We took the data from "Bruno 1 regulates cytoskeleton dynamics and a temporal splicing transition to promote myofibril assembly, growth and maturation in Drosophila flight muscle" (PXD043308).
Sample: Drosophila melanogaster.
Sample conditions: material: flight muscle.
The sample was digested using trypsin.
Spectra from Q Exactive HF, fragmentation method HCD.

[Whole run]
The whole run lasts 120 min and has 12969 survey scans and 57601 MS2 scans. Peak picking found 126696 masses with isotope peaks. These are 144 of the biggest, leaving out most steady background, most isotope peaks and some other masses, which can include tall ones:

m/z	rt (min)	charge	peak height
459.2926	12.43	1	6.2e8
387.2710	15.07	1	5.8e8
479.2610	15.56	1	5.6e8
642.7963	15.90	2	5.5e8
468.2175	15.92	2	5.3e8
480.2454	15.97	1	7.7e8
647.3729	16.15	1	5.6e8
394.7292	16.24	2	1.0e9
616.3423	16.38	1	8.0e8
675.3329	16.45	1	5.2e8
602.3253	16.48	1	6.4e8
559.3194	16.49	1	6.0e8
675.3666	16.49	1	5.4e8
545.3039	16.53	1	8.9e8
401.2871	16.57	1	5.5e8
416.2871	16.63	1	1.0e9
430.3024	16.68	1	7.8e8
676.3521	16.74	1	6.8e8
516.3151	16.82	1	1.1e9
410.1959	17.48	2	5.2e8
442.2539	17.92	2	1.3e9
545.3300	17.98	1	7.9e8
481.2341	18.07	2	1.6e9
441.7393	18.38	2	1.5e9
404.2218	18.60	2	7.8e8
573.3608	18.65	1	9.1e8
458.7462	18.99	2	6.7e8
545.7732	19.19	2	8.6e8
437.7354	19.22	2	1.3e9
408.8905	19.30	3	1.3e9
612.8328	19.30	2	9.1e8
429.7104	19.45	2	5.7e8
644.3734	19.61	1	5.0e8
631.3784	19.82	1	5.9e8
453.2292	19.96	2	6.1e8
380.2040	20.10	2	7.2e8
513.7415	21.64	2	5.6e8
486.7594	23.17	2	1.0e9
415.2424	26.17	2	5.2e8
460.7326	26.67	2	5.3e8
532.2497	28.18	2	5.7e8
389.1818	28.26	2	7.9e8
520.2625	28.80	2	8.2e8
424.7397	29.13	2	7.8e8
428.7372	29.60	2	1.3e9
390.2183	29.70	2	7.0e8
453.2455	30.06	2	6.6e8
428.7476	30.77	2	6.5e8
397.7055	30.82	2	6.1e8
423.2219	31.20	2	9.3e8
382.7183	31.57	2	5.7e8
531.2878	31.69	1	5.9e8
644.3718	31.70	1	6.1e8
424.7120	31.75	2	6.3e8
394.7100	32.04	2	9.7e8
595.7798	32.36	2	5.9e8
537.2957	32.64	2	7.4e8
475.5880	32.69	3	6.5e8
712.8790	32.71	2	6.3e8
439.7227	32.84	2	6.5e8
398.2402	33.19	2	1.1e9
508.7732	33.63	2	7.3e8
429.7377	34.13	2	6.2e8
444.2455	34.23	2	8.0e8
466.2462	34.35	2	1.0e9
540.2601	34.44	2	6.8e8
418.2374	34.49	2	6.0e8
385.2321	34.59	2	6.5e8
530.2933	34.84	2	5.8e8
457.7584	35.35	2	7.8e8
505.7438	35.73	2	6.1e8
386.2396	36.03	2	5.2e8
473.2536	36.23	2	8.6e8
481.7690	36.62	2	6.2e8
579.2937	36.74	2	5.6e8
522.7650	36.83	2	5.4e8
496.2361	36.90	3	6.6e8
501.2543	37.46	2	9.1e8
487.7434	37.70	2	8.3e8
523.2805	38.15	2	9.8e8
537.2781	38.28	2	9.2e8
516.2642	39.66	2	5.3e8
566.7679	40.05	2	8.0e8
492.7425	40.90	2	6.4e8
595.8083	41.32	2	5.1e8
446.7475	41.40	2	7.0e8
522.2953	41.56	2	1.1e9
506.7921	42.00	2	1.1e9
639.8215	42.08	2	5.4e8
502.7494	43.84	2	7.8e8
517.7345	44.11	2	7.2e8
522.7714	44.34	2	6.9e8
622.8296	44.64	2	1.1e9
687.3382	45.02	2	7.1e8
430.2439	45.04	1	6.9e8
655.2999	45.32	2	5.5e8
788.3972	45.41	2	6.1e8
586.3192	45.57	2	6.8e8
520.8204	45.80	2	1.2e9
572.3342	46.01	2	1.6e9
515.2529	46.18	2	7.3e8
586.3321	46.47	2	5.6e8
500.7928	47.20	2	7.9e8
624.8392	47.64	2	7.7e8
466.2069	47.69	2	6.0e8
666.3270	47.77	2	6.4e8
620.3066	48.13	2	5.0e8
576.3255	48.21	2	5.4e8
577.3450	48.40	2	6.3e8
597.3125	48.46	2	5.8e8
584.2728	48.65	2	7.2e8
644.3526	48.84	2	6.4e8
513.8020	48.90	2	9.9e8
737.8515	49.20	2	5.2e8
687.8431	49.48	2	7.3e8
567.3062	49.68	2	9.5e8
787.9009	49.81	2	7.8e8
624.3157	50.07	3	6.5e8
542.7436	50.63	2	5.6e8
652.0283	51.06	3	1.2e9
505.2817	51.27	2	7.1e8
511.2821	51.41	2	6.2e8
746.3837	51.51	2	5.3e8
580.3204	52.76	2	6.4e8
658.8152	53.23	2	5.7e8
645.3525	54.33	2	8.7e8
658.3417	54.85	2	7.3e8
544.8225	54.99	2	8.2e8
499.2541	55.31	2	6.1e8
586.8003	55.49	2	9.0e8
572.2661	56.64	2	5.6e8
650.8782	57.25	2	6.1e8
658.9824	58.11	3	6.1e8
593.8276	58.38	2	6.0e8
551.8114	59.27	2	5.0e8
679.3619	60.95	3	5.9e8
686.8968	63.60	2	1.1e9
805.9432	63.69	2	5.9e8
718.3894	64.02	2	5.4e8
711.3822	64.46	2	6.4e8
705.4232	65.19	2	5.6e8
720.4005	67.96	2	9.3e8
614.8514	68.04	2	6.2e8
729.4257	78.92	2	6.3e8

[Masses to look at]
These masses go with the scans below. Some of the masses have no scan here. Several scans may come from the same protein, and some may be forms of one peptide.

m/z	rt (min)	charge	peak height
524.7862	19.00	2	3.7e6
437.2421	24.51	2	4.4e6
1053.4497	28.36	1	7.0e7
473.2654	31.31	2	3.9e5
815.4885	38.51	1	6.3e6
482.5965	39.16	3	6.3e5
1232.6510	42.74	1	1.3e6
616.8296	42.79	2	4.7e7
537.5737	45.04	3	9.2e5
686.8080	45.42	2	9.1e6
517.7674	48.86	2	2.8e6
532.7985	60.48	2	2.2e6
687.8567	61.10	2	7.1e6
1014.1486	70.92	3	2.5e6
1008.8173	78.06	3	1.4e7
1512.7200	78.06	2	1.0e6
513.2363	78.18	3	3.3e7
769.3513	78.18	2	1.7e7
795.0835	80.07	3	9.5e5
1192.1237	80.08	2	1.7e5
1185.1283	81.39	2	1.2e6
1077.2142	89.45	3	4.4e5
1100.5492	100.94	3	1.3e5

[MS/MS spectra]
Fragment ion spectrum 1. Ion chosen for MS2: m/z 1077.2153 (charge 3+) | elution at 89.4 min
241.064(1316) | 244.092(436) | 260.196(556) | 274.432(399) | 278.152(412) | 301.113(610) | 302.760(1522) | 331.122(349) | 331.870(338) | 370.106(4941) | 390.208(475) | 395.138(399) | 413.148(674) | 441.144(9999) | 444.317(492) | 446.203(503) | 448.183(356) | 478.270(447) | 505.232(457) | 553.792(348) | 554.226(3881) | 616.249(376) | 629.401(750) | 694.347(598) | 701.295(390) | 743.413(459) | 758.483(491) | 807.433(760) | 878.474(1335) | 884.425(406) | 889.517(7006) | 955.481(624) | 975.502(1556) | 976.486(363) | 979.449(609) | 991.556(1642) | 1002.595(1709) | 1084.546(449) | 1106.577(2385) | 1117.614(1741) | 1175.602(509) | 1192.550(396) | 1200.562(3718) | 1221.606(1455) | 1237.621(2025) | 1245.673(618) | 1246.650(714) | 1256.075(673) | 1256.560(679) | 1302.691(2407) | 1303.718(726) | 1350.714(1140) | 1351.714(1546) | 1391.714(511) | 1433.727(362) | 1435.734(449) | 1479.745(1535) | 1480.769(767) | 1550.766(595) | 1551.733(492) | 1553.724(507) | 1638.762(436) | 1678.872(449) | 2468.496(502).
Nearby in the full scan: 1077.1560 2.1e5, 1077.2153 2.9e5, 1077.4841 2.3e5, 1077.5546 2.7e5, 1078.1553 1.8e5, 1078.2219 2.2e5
Peptide candidates: {"LSNLEHLALDMIEAGGDFGQDLPYGQALIK at M+1": 0.99}
Source protein: Endophilin B, isoform A (EndoB, Q8SYD9)
Fragment assignments: [(260.196, "y2"), (301.113, "internal GQD"), (444.317, "y4"), (446.203, "internal PYGQ"), (448.183, "internal DFGQ"), (553.792, "b10 2+"), (629.401, "y6"), (694.347, "b6"), (807.433, "b7"), (878.474, "b8"), (889.517, "y8"), (991.556, "b9"), (1002.595, "y9"), (1106.577, "b10"), (1117.614, "y10"), (1237.621, "b11"), (1245.673, "y11"), (1302.691, "y12"), (1350.714, "b12"), (1351.714, "b12 isotope"), (1479.745, "b13"), (1550.766, "b14"), (1678.872, "y16")]

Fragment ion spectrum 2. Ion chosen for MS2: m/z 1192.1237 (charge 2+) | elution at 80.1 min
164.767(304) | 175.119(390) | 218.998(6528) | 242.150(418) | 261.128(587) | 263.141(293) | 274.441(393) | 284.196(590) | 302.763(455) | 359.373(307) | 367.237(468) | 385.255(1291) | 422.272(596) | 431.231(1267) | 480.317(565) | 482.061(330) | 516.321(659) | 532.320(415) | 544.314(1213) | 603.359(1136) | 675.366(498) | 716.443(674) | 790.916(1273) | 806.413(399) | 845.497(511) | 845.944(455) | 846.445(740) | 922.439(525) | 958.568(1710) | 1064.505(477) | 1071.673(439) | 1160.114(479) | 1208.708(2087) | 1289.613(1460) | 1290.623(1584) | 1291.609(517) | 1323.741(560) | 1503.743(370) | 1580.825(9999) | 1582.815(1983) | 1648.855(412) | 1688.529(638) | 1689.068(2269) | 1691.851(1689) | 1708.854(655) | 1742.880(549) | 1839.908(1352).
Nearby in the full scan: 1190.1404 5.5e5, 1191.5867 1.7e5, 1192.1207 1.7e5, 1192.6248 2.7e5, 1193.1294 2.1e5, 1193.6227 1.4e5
Peptide candidates: {"GILM[Oxidation]LMQPC[Carbamidomethyl]DHIIEIAFPLR": 0.99}
Source protein: Glutamate dehydrogenase, mitochondrial (Gdh, P54385)
Fragment assignments: [(175.119, "y1"), (261.128, "internal LM[Oxidation]"), (284.196, "b3"), (385.255, "y3"), (431.231, "b4"), (480.317, "b5-CH4SO"), (516.321, "a5"), (532.320, "y4"), (544.314, "b5"), (603.359, "y5"), (675.366, "b6"), (716.443, "y6"), (790.916, "y13 2+"), (845.497, "y7"), (845.944, "y14-H2O 2+"), (846.445, "y14-H2O 2+ isotope"), (958.568, "y8"), (1160.114, "precursor-CH4SO 2+"), (1208.708, "y10"), (1323.741, "y11"), (1580.825, "y13"), (1691.851, "y14-NH3"), (1708.854, "y14"), (1839.908, "y15")]

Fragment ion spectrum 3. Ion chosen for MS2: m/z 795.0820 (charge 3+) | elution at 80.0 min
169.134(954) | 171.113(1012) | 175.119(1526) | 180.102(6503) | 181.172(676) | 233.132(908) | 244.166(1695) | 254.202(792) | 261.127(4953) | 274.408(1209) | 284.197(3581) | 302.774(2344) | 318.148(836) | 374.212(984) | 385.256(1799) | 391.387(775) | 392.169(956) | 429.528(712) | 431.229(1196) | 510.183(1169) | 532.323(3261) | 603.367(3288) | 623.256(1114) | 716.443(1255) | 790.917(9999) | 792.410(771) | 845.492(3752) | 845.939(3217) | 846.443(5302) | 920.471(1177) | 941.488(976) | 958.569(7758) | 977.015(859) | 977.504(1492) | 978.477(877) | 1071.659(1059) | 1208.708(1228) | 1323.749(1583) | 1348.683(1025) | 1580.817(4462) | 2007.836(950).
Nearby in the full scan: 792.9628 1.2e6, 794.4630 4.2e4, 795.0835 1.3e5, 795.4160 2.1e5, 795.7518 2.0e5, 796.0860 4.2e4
The same neutral mass as scan 2, in a different charge state and at about the same time. The peaks in common include that scan's y5, y6, y7, y8, y10, y11, y13 and y13 2+.
Peptide candidates: {"GILM[Oxidation]LMQPC[Carbamidomethyl]DHIIEIAFPLR": 0.98}
Source protein: Glutamate dehydrogenase, mitochondrial (Gdh, P54385)
Fragment assignments: [(171.113, "b2"), (175.119, "y1"), (233.132, "internal LM[Oxidation]-CO"), (261.127, "internal LM[Oxidation]"), (284.197, "b3"), (374.212, "internal ILM[Oxidation]"), (385.256, "y3"), (392.169, "internal M[Oxidation]LM"), (431.229, "b4"), (532.323, "y4"), (603.367, "y5"), (623.256, "internal PC[Carbamidomethyl]DHI"), (716.443, "y6"), (790.917, "y13 2+"), (845.492, "y7"), (845.939, "y14-H2O 2+"), (846.443, "y14-NH3 2+"), (920.471, "y15 2+"), (958.569, "y8"), (977.015, "y16 2+"), (1071.659, "y9"), (1208.708, "y10"), (1323.749, "y11"), (1580.817, "y13")]

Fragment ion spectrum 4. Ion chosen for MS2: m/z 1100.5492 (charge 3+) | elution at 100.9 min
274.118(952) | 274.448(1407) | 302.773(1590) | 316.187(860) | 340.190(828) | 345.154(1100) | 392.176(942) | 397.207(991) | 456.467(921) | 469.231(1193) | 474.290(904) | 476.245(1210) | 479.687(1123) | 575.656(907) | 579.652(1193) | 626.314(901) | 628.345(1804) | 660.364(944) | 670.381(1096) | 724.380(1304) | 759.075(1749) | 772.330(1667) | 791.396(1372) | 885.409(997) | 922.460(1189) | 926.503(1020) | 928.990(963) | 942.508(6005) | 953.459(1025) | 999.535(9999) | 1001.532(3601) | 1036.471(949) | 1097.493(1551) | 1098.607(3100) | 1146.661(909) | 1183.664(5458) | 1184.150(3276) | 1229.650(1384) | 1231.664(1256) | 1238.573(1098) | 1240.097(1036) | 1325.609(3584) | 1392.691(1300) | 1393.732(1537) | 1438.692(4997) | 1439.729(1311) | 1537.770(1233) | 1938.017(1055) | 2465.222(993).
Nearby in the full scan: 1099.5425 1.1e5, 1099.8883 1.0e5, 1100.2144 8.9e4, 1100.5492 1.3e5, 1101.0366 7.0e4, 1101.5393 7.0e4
Peptide candidates: not identified

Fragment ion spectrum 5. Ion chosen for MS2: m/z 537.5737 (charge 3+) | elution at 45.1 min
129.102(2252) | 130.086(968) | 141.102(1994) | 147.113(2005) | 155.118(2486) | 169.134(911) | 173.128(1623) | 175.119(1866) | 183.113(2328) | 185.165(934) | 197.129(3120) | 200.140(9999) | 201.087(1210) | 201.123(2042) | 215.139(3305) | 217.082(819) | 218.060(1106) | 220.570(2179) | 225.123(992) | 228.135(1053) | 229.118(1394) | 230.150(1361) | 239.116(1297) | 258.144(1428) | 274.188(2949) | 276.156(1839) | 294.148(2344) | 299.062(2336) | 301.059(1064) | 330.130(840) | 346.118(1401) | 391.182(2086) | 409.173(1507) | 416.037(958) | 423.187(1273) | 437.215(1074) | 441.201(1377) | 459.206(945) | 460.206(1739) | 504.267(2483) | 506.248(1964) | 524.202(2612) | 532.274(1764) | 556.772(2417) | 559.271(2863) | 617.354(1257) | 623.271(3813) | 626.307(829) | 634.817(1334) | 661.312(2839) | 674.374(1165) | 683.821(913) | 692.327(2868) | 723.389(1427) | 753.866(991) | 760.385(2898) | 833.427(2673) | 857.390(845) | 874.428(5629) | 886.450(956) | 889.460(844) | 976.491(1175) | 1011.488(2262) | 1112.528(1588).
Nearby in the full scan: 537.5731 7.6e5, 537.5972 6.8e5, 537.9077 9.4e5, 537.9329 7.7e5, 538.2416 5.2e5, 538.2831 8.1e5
Peptide candidates: {"GC[Carbamidomethyl]QIAEESLVDDM[Oxidation]K": 0.90}
Source protein: Glutamate dehydrogenase, mitochondrial (Gdh, P54385)
Fragment assignments: [(129.102, "y1-H2O"), (130.086, "y1-NH3"), (147.113, "y1"), (218.060, "b2"), (230.150, "y2-CH4SO"), (294.148, "y2"), (346.118, "b3"), (409.173, "y3"), (459.206, "b4"), (460.206, "y4-CH4SO"), (524.202, "y4"), (559.271, "y5-CH4SO"), (623.271, "y5")]
Likely also present: NIDGVTHNVEEEVR, 3+, precursor 537.60. Ions: y1 175.119, b2 228.135, y2 274.188, y4 532.274, y5 661.312, y6 760.385, y7 874.428, y8 1011.488, y9 1112.528

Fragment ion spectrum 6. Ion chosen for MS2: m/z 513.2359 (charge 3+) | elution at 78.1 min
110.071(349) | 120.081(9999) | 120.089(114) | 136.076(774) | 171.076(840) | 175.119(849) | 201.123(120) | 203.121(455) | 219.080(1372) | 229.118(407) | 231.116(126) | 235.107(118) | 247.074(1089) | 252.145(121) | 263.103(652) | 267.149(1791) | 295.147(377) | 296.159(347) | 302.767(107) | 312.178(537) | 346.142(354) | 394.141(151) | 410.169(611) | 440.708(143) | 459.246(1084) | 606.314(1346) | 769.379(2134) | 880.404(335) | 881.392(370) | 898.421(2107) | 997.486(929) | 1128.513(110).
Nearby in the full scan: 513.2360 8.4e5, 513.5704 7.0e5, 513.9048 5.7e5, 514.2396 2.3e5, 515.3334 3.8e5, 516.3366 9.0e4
Peptide candidates: {"FFDMVEYFFHR": 0.99}
Source protein: Glutamate dehydrogenase, mitochondrial (Gdh, P54385)
Fragment assignments: [(110.071, "imm. H"), (120.081, "imm. F"), (136.076, "imm. Y"), (175.119, "y1"), (201.123, "internal VE-CO"), (203.121, "internal MV-CO"), (219.080, "internal DM-CO"), (229.118, "internal VE"), (231.116, "internal MV"), (235.107, "internal FD-CO"), (247.074, "internal DM"), (263.103, "internal FD"), (267.149, "a2"), (295.147, "b2"), (312.178, "y2"), (346.142, "internal DMV"), (394.141, "internal FDM"), (410.169, "b3"), (440.708, "y6-H2O 2+"), (459.246, "y3"), (606.314, "y4"), (769.379, "y5"), (880.404, "y6-H2O"), (881.392, "y6-NH3"), (898.421, "y6"), (997.486, "y7")]

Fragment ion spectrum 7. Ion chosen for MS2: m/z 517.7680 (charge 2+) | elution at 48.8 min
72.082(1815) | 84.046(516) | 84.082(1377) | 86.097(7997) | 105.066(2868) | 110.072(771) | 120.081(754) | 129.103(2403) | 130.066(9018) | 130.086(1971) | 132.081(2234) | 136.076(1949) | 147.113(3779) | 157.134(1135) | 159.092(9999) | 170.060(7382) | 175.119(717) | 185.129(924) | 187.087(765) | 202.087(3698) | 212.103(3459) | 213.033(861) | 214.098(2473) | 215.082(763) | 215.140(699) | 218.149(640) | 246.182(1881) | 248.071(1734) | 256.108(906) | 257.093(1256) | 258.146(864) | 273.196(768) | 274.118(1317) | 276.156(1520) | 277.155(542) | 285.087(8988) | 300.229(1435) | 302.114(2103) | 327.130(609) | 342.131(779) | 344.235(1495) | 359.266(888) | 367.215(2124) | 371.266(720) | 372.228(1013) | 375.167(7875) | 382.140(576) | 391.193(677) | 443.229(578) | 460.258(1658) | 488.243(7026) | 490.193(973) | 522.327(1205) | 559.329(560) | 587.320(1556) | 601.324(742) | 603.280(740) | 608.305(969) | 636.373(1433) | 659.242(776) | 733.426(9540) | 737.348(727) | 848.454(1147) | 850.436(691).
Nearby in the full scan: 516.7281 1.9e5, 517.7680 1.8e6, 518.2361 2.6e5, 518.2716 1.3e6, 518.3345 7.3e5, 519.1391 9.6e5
Peptide candidates: {"WDPNYIVK": 0.99}
Source protein: 26-29kD-proteinase (CtsK1, Q9V3U6)
Fragment assignments: [(72.082, "imm. V"), (84.082, "imm. K-NH3"), (86.097, "imm. L/I"), (129.103, "y1-H2O"), (130.086, "y1-NH3"), (136.076, "imm. Y"), (147.113, "y1"), (159.092, "imm. W"), (246.182, "y2"), (274.118, "a2"), (302.114, "b2"), (327.130, "internal DPN"), (359.266, "y3"), (367.215, "y6 2+"), (375.167, "internal PNY"), (490.193, "internal DPNY"), (522.327, "y4"), (587.320, "internal PNYIV"), (636.373, "y5"), (659.242, "b5-NH3"), (733.426, "y6"), (848.454, "y7")]

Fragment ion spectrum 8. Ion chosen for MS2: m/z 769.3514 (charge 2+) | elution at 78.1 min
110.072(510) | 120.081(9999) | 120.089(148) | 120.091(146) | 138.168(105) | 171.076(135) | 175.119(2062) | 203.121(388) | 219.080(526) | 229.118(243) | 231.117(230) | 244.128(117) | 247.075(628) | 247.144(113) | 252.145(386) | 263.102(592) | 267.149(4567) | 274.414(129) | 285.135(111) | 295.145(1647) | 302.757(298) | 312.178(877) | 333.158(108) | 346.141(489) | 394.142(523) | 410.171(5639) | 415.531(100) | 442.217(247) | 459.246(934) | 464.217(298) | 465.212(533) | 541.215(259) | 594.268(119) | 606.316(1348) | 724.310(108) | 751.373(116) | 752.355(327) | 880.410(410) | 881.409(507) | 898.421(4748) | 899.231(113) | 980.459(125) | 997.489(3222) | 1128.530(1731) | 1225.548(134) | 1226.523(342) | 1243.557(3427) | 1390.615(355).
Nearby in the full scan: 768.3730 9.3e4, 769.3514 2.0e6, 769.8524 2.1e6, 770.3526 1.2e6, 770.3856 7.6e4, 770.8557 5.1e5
The same neutral mass as scan 6, in a different charge state and at about the same time. Recurring here: that scan's b2, b3, y1, y2, y3, y4, y6 and y7.
Peptide candidates: {"FFDMVEYFFHR": 0.99}
Source protein: Glutamate dehydrogenase, mitochondrial (Gdh, P54385)
Fragment assignments: [(110.072, "imm. H"), (120.081, "imm. F"), (175.119, "y1"), (203.121, "internal MV-CO"), (219.080, "internal DM-CO"), (229.118, "internal VE"), (231.117, "internal MV"), (247.075, "internal DM"), (263.102, "internal FD"), (267.149, "a2"), (285.135, "internal FH"), (295.145, "b2"), (312.178, "y2"), (346.141, "internal DMV"), (394.142, "internal FDM"), (410.171, "b3"), (442.217, "y3-NH3"), (459.246, "y3"), (541.215, "b4"), (606.316, "y4"), (752.355, "y5-NH3"), (880.410, "y6-H2O"), (898.421, "y6"), (980.459, "y7-NH3"), (997.489, "y7"), (1128.530, "y8"), (1225.548, "y9-H2O"), (1226.523, "b9"), (1243.557, "y9"), (1390.615, "y10")]

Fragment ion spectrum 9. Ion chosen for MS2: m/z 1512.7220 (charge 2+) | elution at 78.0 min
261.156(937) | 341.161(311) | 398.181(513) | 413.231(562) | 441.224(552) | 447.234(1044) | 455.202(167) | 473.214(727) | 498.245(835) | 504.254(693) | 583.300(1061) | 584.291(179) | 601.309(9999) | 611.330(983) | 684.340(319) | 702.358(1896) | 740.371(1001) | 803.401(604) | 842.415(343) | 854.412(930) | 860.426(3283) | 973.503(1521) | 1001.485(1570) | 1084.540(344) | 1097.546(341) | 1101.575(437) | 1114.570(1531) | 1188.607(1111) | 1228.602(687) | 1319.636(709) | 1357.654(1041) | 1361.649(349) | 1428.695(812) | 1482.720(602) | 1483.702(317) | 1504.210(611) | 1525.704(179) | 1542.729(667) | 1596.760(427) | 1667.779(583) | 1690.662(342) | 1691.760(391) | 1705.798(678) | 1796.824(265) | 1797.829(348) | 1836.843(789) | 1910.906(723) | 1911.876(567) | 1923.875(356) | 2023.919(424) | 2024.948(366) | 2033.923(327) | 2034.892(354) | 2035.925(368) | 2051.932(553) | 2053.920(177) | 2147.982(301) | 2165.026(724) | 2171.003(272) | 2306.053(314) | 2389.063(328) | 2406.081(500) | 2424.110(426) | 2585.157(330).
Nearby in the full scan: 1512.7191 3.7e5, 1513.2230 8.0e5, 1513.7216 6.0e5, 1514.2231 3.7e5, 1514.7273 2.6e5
Peptide candidates: {"GVFHGLENFINEANYMSQIGTTPGWGGK": 0.99}
Source protein: Glutamate dehydrogenase, mitochondrial (Gdh, P54385)
Fragment assignments: [(261.156, "y3"), (341.161, "internal PGW"), (398.181, "internal PGWG"), (413.231, "a4"), (441.224, "b4"), (447.234, "y4"), (455.202, "internal PGWGG"), (498.245, "b5"), (504.254, "y5"), (584.291, "y6-NH3"), (601.309, "y6"), (611.330, "b6"), (684.340, "y7-H2O"), (702.358, "y7"), (740.371, "b7"), (803.401, "y8"), (842.415, "y9-H2O"), (854.412, "b8"), (860.426, "y9"), (973.503, "y10"), (1001.485, "b9"), (1084.540, "y11-NH3"), (1097.546, "b10-NH3"), (1101.575, "y11"), (1114.570, "b10"), (1188.607, "y12"), (1228.602, "b11"), (1319.636, "y13"), (1357.654, "b12"), (1428.695, "b13"), (1482.720, "y14"), (1504.210, "precursor-NH3 2+"), (1525.704, "b14-NH3"), (1542.729, "b14"), (1596.760, "y15"), (1667.779, "y16"), (1705.798, "b15"), (1796.824, "y17"), (1797.829, "y17 isotope"), (1836.843, "b16"), (1910.906, "y18"), (1923.875, "b17"), (2023.919, "y19"), (2033.923, "b18-H2O"), (2034.892, "b18-NH3"), (2051.932, "b18"), (2147.982, "b19-NH3"), (2165.026, "b19"), (2171.003, "y20"), (2306.053, "b21-NH3"), (2406.081, "b22-H2O"), (2424.110, "b22")]

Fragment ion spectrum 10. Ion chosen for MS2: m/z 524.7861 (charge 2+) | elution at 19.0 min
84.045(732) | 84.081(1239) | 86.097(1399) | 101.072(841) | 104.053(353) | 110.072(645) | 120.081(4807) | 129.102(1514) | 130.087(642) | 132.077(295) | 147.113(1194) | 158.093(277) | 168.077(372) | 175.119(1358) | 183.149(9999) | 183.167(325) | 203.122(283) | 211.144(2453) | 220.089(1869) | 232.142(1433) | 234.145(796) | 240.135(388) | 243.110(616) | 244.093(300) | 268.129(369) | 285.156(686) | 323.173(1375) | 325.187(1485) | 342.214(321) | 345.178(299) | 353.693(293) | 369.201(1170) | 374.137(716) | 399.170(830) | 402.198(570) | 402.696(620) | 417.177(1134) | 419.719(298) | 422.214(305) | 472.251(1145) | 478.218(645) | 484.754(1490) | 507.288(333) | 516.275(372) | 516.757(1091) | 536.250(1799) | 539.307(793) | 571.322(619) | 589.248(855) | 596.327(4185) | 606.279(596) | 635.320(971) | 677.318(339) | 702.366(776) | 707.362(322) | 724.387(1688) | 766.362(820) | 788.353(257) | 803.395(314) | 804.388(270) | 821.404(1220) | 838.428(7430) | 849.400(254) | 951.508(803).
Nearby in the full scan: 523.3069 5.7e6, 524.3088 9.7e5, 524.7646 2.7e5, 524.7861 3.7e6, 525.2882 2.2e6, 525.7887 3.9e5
Peptide candidates: {"PINQGGIHGR": 0.99}
Source protein: Glutamate dehydrogenase, mitochondrial (Gdh, P54385)
Fragment assignments: [(84.045, "imm. Q-NH3"), (86.097, "imm. L/I"), (101.072, "imm. Q"), (110.072, "imm. H"), (158.093, "y1-NH3"), (175.119, "y1"), (183.149, "a2"), (211.144, "b2"), (232.142, "y2"), (243.110, "internal NQ"), (325.187, "b3"), (369.201, "y3"), (419.719, "y8 2+"), (516.275, "precursor-NH3 2+"), (539.307, "y5"), (596.327, "y6"), (707.362, "y7-NH3"), (724.387, "y7"), (821.404, "y8-NH3"), (838.428, "y8"), (951.508, "y9")]

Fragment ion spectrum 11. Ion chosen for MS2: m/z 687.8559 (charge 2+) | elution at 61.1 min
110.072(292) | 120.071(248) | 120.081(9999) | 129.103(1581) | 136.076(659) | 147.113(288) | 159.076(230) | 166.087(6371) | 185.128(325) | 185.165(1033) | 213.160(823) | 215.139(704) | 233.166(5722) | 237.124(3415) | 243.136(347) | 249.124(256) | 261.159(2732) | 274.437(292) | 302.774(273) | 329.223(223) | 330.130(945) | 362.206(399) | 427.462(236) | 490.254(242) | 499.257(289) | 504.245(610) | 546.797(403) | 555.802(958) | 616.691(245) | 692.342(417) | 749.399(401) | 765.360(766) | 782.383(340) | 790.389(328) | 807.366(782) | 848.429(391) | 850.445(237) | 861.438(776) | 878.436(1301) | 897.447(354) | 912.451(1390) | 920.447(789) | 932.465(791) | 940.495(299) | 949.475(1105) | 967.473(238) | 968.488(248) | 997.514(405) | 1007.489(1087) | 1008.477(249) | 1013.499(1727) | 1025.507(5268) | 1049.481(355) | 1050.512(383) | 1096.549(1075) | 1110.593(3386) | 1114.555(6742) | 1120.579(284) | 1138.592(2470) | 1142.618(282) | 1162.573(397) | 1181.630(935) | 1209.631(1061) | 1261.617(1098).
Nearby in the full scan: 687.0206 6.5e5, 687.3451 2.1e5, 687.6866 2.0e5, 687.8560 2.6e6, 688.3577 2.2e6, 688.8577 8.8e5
Peptide candidates: {"IFTTYRDAGLAF": 0.99}
Source protein: Glutamate dehydrogenase, mitochondrial (Gdh, P54385)
Fragment assignments: [(120.081, "imm. F"), (136.076, "imm. Y"), (166.087, "y1"), (185.128, "internal LA"), (233.166, "a2"), (237.124, "y2"), (249.124, "internal FT"), (261.159, "b2"), (362.206, "b3"), (504.245, "b9-H2O 2+"), (749.399, "y7"), (897.447, "b7"), (912.451, "y8"), (940.495, "a8"), (968.488, "b8"), (997.514, "a9"), (1007.489, "b9-H2O"), (1008.477, "b9-NH3"), (1013.499, "y9"), (1025.507, "b9"), (1096.549, "y10-H2O"), (1110.593, "a10"), (1114.555, "y10"), (1120.579, "b10-H2O"), (1138.592, "b10"), (1181.630, "a11"), (1209.631, "b11"), (1261.617, "y11")]
Likely also present: LVLELDGETVMR, 2+, precursor 687.87. Ions: b2 213.160, y6 692.342, y7 807.366, y8 920.447, y10 1162.573

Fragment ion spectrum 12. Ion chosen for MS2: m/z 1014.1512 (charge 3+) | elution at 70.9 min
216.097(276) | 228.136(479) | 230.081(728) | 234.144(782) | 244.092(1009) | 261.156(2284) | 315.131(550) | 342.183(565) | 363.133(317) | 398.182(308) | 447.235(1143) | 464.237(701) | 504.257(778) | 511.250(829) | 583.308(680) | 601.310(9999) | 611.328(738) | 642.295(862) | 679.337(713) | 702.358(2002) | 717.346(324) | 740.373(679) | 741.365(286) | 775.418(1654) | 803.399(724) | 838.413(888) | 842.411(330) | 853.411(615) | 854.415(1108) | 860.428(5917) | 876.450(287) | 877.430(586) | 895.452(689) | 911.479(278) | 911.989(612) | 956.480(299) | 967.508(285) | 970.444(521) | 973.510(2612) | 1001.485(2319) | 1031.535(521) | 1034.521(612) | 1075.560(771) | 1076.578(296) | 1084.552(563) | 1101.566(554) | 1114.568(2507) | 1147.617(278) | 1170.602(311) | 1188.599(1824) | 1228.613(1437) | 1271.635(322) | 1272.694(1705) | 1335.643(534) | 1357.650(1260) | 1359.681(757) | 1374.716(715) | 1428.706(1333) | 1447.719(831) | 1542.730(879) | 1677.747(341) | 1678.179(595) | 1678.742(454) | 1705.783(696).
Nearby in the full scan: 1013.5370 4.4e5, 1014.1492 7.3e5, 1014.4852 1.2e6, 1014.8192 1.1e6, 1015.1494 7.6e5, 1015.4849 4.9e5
Compared with scan 9, this peptide measures about 16.00 Da heavier. Shared peaks include that scan's y5, y6, y7, y8, y9, y10, y11 and y12. Shifted by that mass: that scan's y13 to 1335.643.
Peptide candidates: {"GVFHGLENFINEANYM[Oxidation]SQIGTTPGWGGK": 0.99}
Source protein: Glutamate dehydrogenase, mitochondrial (Gdh, P54385)
Fragment assignments: [(216.097, "internal SQ"), (228.136, "internal IN"), (244.092, "internal EN"), (261.156, "y3"), (315.131, "internal NEA"), (363.133, "internal M[Oxidation]SQ"), (398.182, "internal PGWG"), (447.235, "y4"), (504.257, "y5"), (601.310, "y6"), (611.328, "b6"), (679.337, "b12 2+"), (702.358, "y7"), (740.373, "b7"), (803.399, "y8"), (842.411, "y9-H2O"), (853.411, "b15 2+"), (854.415, "b8"), (860.428, "y9"), (956.480, "y10-NH3"), (970.444, "b17 2+"), (973.510, "y10"), (1001.485, "b9"), (1084.552, "y11-NH3"), (1101.566, "y11"), (1114.568, "b10"), (1170.602, "y12-H2O"), (1188.599, "y12"), (1228.613, "b11"), (1271.635, "y13-CH4SO"), (1335.643, "y13"), (1357.650, "b12"), (1428.706, "b13"), (1542.730, "b14"), (1705.783, "b15")]

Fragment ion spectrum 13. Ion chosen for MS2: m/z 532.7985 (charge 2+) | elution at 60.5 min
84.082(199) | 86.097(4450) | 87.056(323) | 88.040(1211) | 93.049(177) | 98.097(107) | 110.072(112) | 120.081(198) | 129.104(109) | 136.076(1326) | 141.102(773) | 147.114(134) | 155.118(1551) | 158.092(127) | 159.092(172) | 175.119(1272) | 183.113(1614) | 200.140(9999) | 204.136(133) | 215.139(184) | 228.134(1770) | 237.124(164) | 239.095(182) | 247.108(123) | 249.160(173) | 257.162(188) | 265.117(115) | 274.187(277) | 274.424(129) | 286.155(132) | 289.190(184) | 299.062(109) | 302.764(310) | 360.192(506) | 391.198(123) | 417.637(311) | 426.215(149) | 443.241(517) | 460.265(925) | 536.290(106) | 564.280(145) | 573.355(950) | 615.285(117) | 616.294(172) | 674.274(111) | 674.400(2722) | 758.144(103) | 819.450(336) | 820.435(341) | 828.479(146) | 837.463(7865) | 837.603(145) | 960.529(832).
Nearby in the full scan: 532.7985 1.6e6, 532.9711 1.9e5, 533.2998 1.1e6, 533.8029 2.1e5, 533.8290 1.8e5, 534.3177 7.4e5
Peptide candidates: {"NIYTLWVR": 0.99}
Source protein: 26-29kD-proteinase (CtsK1, Q9V3U6)
Fragment assignments: [(86.097, "imm. L/I"), (87.056, "a1"), (136.076, "imm. Y"), (158.092, "y1-NH3"), (159.092, "imm. W"), (175.119, "y1"), (200.140, "a2"), (215.139, "internal TL"), (228.134, "b2"), (237.124, "internal YT-CO"), (247.108, "internal YT-H2O"), (257.162, "y2-NH3"), (265.117, "internal YT"), (274.187, "y2"), (286.155, "internal WV"), (391.198, "b3"), (443.241, "y3-NH3"), (460.265, "y3"), (564.280, "internal YTLW"), (573.355, "y4"), (674.400, "y5"), (819.450, "y6-H2O"), (820.435, "y6-NH3"), (837.463, "y6")]

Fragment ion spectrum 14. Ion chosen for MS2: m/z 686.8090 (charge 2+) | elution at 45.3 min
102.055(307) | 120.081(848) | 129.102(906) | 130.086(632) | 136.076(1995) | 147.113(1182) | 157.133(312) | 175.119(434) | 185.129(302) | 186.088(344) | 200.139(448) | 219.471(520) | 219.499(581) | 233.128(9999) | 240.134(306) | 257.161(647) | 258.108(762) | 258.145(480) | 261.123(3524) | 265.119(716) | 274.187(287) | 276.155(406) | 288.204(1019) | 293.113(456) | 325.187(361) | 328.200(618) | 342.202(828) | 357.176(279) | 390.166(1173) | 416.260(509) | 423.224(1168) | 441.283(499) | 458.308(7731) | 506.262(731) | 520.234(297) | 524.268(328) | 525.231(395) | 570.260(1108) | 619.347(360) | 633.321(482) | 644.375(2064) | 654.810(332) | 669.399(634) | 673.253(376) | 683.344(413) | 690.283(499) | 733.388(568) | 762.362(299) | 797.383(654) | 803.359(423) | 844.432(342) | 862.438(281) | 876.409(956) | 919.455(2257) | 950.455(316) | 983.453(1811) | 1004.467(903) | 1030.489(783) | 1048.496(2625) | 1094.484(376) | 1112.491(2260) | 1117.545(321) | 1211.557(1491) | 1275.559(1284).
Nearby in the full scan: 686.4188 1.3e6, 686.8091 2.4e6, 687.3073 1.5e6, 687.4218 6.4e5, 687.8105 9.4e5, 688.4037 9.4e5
Peptide candidates: {"PYEGENLM[Oxidation]FEK": 0.99}
Source protein: Glutamate dehydrogenase, mitochondrial (Gdh, P54385)
Fragment assignments: [(102.055, "imm. E"), (120.081, "imm. F"), (129.102, "y1-H2O"), (130.086, "y1-NH3"), (136.076, "imm. Y"), (147.113, "y1"), (233.128, "a2"), (258.145, "y2-H2O"), (261.123, "b2"), (265.119, "internal YE-CO"), (276.155, "y2"), (293.113, "internal YE"), (357.176, "internal ENL"), (390.166, "b3"), (423.224, "y3"), (506.262, "y4-CH4SO"), (570.260, "y4"), (619.347, "y5-CH4SO"), (654.810, "precursor-CH4SO 2+"), (673.253, "b6-NH3"), (683.344, "y5"), (733.388, "y6-CH4SO"), (797.383, "y6"), (803.359, "b7"), (919.455, "y8-CH4SO"), (983.453, "y8"), (1048.496, "y9-CH4SO"), (1094.484, "y9-H2O"), (1112.491, "y9"), (1211.557, "y10-CH4SO"), (1275.559, "y10")]

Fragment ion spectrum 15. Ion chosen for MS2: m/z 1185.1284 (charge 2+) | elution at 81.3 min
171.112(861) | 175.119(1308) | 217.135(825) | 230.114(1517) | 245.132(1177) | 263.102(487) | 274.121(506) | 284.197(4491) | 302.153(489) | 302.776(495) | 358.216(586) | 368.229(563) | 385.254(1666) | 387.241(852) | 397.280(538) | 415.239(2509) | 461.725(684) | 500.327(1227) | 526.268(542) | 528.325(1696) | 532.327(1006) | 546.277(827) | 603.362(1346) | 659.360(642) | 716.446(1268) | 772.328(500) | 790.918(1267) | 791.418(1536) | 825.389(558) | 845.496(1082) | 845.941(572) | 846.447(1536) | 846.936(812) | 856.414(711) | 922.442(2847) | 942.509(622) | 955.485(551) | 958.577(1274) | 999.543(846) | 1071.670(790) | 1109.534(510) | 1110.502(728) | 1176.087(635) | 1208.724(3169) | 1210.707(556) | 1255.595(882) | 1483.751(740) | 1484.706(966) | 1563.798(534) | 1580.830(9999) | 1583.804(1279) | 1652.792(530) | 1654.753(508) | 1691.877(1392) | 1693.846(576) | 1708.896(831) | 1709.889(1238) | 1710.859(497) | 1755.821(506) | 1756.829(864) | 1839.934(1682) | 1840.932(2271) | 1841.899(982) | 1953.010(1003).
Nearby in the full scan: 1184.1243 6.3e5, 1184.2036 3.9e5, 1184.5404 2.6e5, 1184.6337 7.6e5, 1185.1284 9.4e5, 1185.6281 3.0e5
Peptide candidates: {"GILMLMQPC[Carbamidomethyl]DHIIEIAFPLR at M+2": 0.99}
Source protein: Glutamate dehydrogenase, mitochondrial (Gdh, P54385)
Fragment assignments: [(171.112, "b2"), (175.119, "y1"), (245.132, "internal LM"), (284.197, "b3"), (358.216, "internal ILM"), (368.229, "y3-NH3"), (385.254, "y3"), (387.241, "a4"), (415.239, "b4"), (500.327, "a5"), (528.325, "b5"), (532.327, "y4"), (603.362, "y5"), (659.360, "b6"), (716.446, "y6"), (790.918, "y13 2+"), (791.418, "y13 2+ isotope"), (845.496, "y7"), (845.941, "y14-H2O 2+"), (846.447, "y14-NH3 2+"), (958.577, "y8"), (1071.670, "y9"), (1208.724, "y10"), (1483.751, "y12"), (1563.798, "y13-NH3"), (1580.830, "y13"), (1691.877, "y14-NH3"), (1708.896, "y14"), (1709.889, "y14 isotope"), (1839.934, "y15"), (1840.932, "y15 isotope"), (1953.010, "y16")]

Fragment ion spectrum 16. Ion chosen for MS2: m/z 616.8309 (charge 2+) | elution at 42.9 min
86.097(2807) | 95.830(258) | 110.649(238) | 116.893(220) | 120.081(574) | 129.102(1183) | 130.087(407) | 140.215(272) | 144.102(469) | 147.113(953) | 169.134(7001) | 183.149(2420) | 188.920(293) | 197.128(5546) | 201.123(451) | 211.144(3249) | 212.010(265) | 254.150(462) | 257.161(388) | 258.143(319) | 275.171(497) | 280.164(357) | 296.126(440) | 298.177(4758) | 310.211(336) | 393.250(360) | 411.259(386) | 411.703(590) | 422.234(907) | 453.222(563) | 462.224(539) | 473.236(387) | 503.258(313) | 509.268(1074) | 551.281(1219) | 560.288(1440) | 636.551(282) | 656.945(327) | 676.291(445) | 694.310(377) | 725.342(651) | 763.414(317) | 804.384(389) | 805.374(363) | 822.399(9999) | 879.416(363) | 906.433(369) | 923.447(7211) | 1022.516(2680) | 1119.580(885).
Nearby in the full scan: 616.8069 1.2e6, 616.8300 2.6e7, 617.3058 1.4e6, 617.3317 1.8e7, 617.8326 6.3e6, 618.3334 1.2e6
Peptide candidates: {"IPVTPSESFQK": 0.99}
Source protein: Glutamate dehydrogenase, mitochondrial (Gdh, P54385)
Fragment assignments: [(86.097, "imm. L/I"), (120.081, "imm. F"), (129.102, "y1-H2O"), (130.087, "y1-NH3"), (147.113, "y1"), (169.134, "internal PV-CO"), (183.149, "a2"), (197.128, "internal PV"), (201.123, "internal VT"), (211.144, "b2"), (257.161, "y2-H2O"), (258.143, "y2-NH3"), (275.171, "y2"), (280.164, "internal PVT-H2O"), (298.177, "internal PVT"), (310.211, "b3"), (393.250, "b4-H2O"), (411.259, "b4"), (411.703, "y7 2+"), (422.234, "y3"), (453.222, "y8-H2O 2+"), (462.224, "y8 2+"), (509.268, "y4"), (551.281, "y10-H2O 2+"), (560.288, "y10 2+"), (676.291, "internal PSESFQ"), (725.342, "y6"), (804.384, "y7-H2O"), (805.374, "y7-NH3"), (822.399, "y7"), (906.433, "y8-NH3"), (923.447, "y8"), (1022.516, "y9"), (1119.580, "y10")]

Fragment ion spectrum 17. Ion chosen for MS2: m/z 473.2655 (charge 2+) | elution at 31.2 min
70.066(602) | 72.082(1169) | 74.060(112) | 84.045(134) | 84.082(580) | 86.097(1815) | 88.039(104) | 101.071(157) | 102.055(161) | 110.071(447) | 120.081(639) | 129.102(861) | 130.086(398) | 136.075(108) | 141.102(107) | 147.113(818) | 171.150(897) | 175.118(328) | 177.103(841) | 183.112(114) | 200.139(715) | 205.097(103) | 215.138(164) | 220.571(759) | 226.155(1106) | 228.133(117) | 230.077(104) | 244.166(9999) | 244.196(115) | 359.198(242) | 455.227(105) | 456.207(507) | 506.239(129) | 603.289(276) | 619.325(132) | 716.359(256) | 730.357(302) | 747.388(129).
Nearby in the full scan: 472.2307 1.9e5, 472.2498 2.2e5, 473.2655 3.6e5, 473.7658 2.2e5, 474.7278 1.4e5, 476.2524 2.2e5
Peptide candidates: {"VVQLTEEK": 0.85}
Source protein: Endophilin B, isoform A (EndoB, Q8SYD9)
Fragment assignments: [(72.082, "imm. V"), (74.060, "imm. T"), (84.045, "imm. E-H2O"), (84.082, "imm. K-NH3"), (86.097, "imm. L/I"), (101.071, "imm. Q"), (102.055, "imm. E"), (129.102, "y1-H2O"), (130.086, "y1-NH3"), (147.113, "y1"), (171.150, "a2"), (506.239, "y4"), (619.325, "y5"), (730.357, "y6-NH3"), (747.388, "y6")]

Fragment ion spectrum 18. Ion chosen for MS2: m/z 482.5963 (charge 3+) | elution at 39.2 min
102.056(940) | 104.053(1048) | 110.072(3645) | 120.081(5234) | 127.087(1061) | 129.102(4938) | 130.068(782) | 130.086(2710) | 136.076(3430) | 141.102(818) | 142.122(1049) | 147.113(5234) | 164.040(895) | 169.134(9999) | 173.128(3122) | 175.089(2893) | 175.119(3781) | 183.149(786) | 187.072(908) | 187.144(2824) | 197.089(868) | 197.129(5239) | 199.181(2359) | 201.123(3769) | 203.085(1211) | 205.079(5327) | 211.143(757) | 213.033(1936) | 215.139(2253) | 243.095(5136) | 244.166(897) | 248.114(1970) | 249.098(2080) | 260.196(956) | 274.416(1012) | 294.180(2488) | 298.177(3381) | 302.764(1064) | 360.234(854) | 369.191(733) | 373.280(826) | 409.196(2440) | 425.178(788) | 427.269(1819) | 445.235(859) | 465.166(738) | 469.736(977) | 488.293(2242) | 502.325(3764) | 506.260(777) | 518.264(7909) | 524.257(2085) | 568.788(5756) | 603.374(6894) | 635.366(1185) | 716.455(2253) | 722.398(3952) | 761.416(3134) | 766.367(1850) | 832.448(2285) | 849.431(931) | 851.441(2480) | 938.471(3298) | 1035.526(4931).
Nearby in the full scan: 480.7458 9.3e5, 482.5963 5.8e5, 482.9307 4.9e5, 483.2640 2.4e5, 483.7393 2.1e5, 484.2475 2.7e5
Against scan 16, this peptide measures about 213.12 Da heavier. Shared peaks include scan 16's b2. Shifted by that mass: scan 16's y1 to 360.234 (y2 here), y2 to 488.293 (y3 here), y3 to 635.366 (y4 here), y4 to 722.398 (y5 here), y6 to 938.471 (y7 here).
Peptide candidates: {"IPVTPSESFQK[Carbamidomethyl]R": 0.90}
Source protein: Glutamate dehydrogenase, mitochondrial (Gdh, P54385)
Fragment assignments: [(102.056, "imm. E"), (120.081, "imm. F"), (175.119, "y1"), (183.149, "a2"), (211.143, "b2"), (298.177, "internal PVT"), (360.234, "y2"), (469.736, "y7 2+"), (488.293, "y3"), (518.264, "y8 2+"), (568.788, "y9 2+"), (635.366, "y4"), (722.398, "y5"), (851.441, "y6"), (938.471, "y7"), (1035.526, "y8")]

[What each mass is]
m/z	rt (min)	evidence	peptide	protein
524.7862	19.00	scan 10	PINQGGIHGR	Gdh
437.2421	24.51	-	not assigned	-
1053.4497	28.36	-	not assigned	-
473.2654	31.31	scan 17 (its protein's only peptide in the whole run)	VVQLTEEK	EndoB (rests on one peptide)
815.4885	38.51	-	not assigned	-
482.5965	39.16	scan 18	IPVTPSESFQK[Carbamidomethyl]R	Gdh
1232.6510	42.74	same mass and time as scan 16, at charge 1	IPVTPSESFQK	Gdh
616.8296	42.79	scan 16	IPVTPSESFQK	Gdh
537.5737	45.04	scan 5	GC[Carbamidomethyl]QIAEESLVDDM[Oxidation]K	Gdh
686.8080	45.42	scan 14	PYEGENLM[Oxidation]FEK	Gdh
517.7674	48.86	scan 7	WDPNYIVK	CtsK1
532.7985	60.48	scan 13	NIYTLWVR	CtsK1
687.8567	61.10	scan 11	IFTTYRDAGLAF	Gdh
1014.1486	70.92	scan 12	GVFHGLENFINEANYM[Oxidation]SQIGTTPGWGGK	Gdh
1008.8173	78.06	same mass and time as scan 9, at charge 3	GVFHGLENFINEANYMSQIGTTPGWGGK	Gdh
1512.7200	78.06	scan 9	GVFHGLENFINEANYMSQIGTTPGWGGK	Gdh
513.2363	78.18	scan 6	FFDMVEYFFHR	Gdh
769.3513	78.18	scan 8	FFDMVEYFFHR	Gdh
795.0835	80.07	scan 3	GILM[Oxidation]LMQPC[Carbamidomethyl]DHIIEIAFPLR	Gdh
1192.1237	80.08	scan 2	GILM[Oxidation]LMQPC[Carbamidomethyl]DHIIEIAFPLR	Gdh
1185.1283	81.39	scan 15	GILMLMQPC[Carbamidomethyl]DHIIEIAFPLR at M+2	Gdh
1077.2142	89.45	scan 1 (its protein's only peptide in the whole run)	LSNLEHLALDMIEAGGDFGQDLPYGQALIK at M+1	EndoB (rests on one peptide)
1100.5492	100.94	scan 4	not assigned	-

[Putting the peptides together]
- Scans 1 and 17: 2 peptides of Endophilin B, isoform A (EndoB, Q8SYD9). These scans cover residues 24-31 and 93-122 of its 390 residues.
- Scans 2, 3, 5, 6, 8, 9, 10, 11, 12, 14, 15, 16 and 18: 9 peptides of Glutamate dehydrogenase, mitochondrial (Gdh, P54385). These scans cover residues 57-81, 95-114, 250-259, 266-293, 357-367, 490-501 and 551-562 of its 562 residues.
- Scans 7 and 13: 2 peptides of 26-29kD-proteinase (CtsK1, Q9V3U6). These scans cover residues 25-32 and 147-154 of its 549 residues.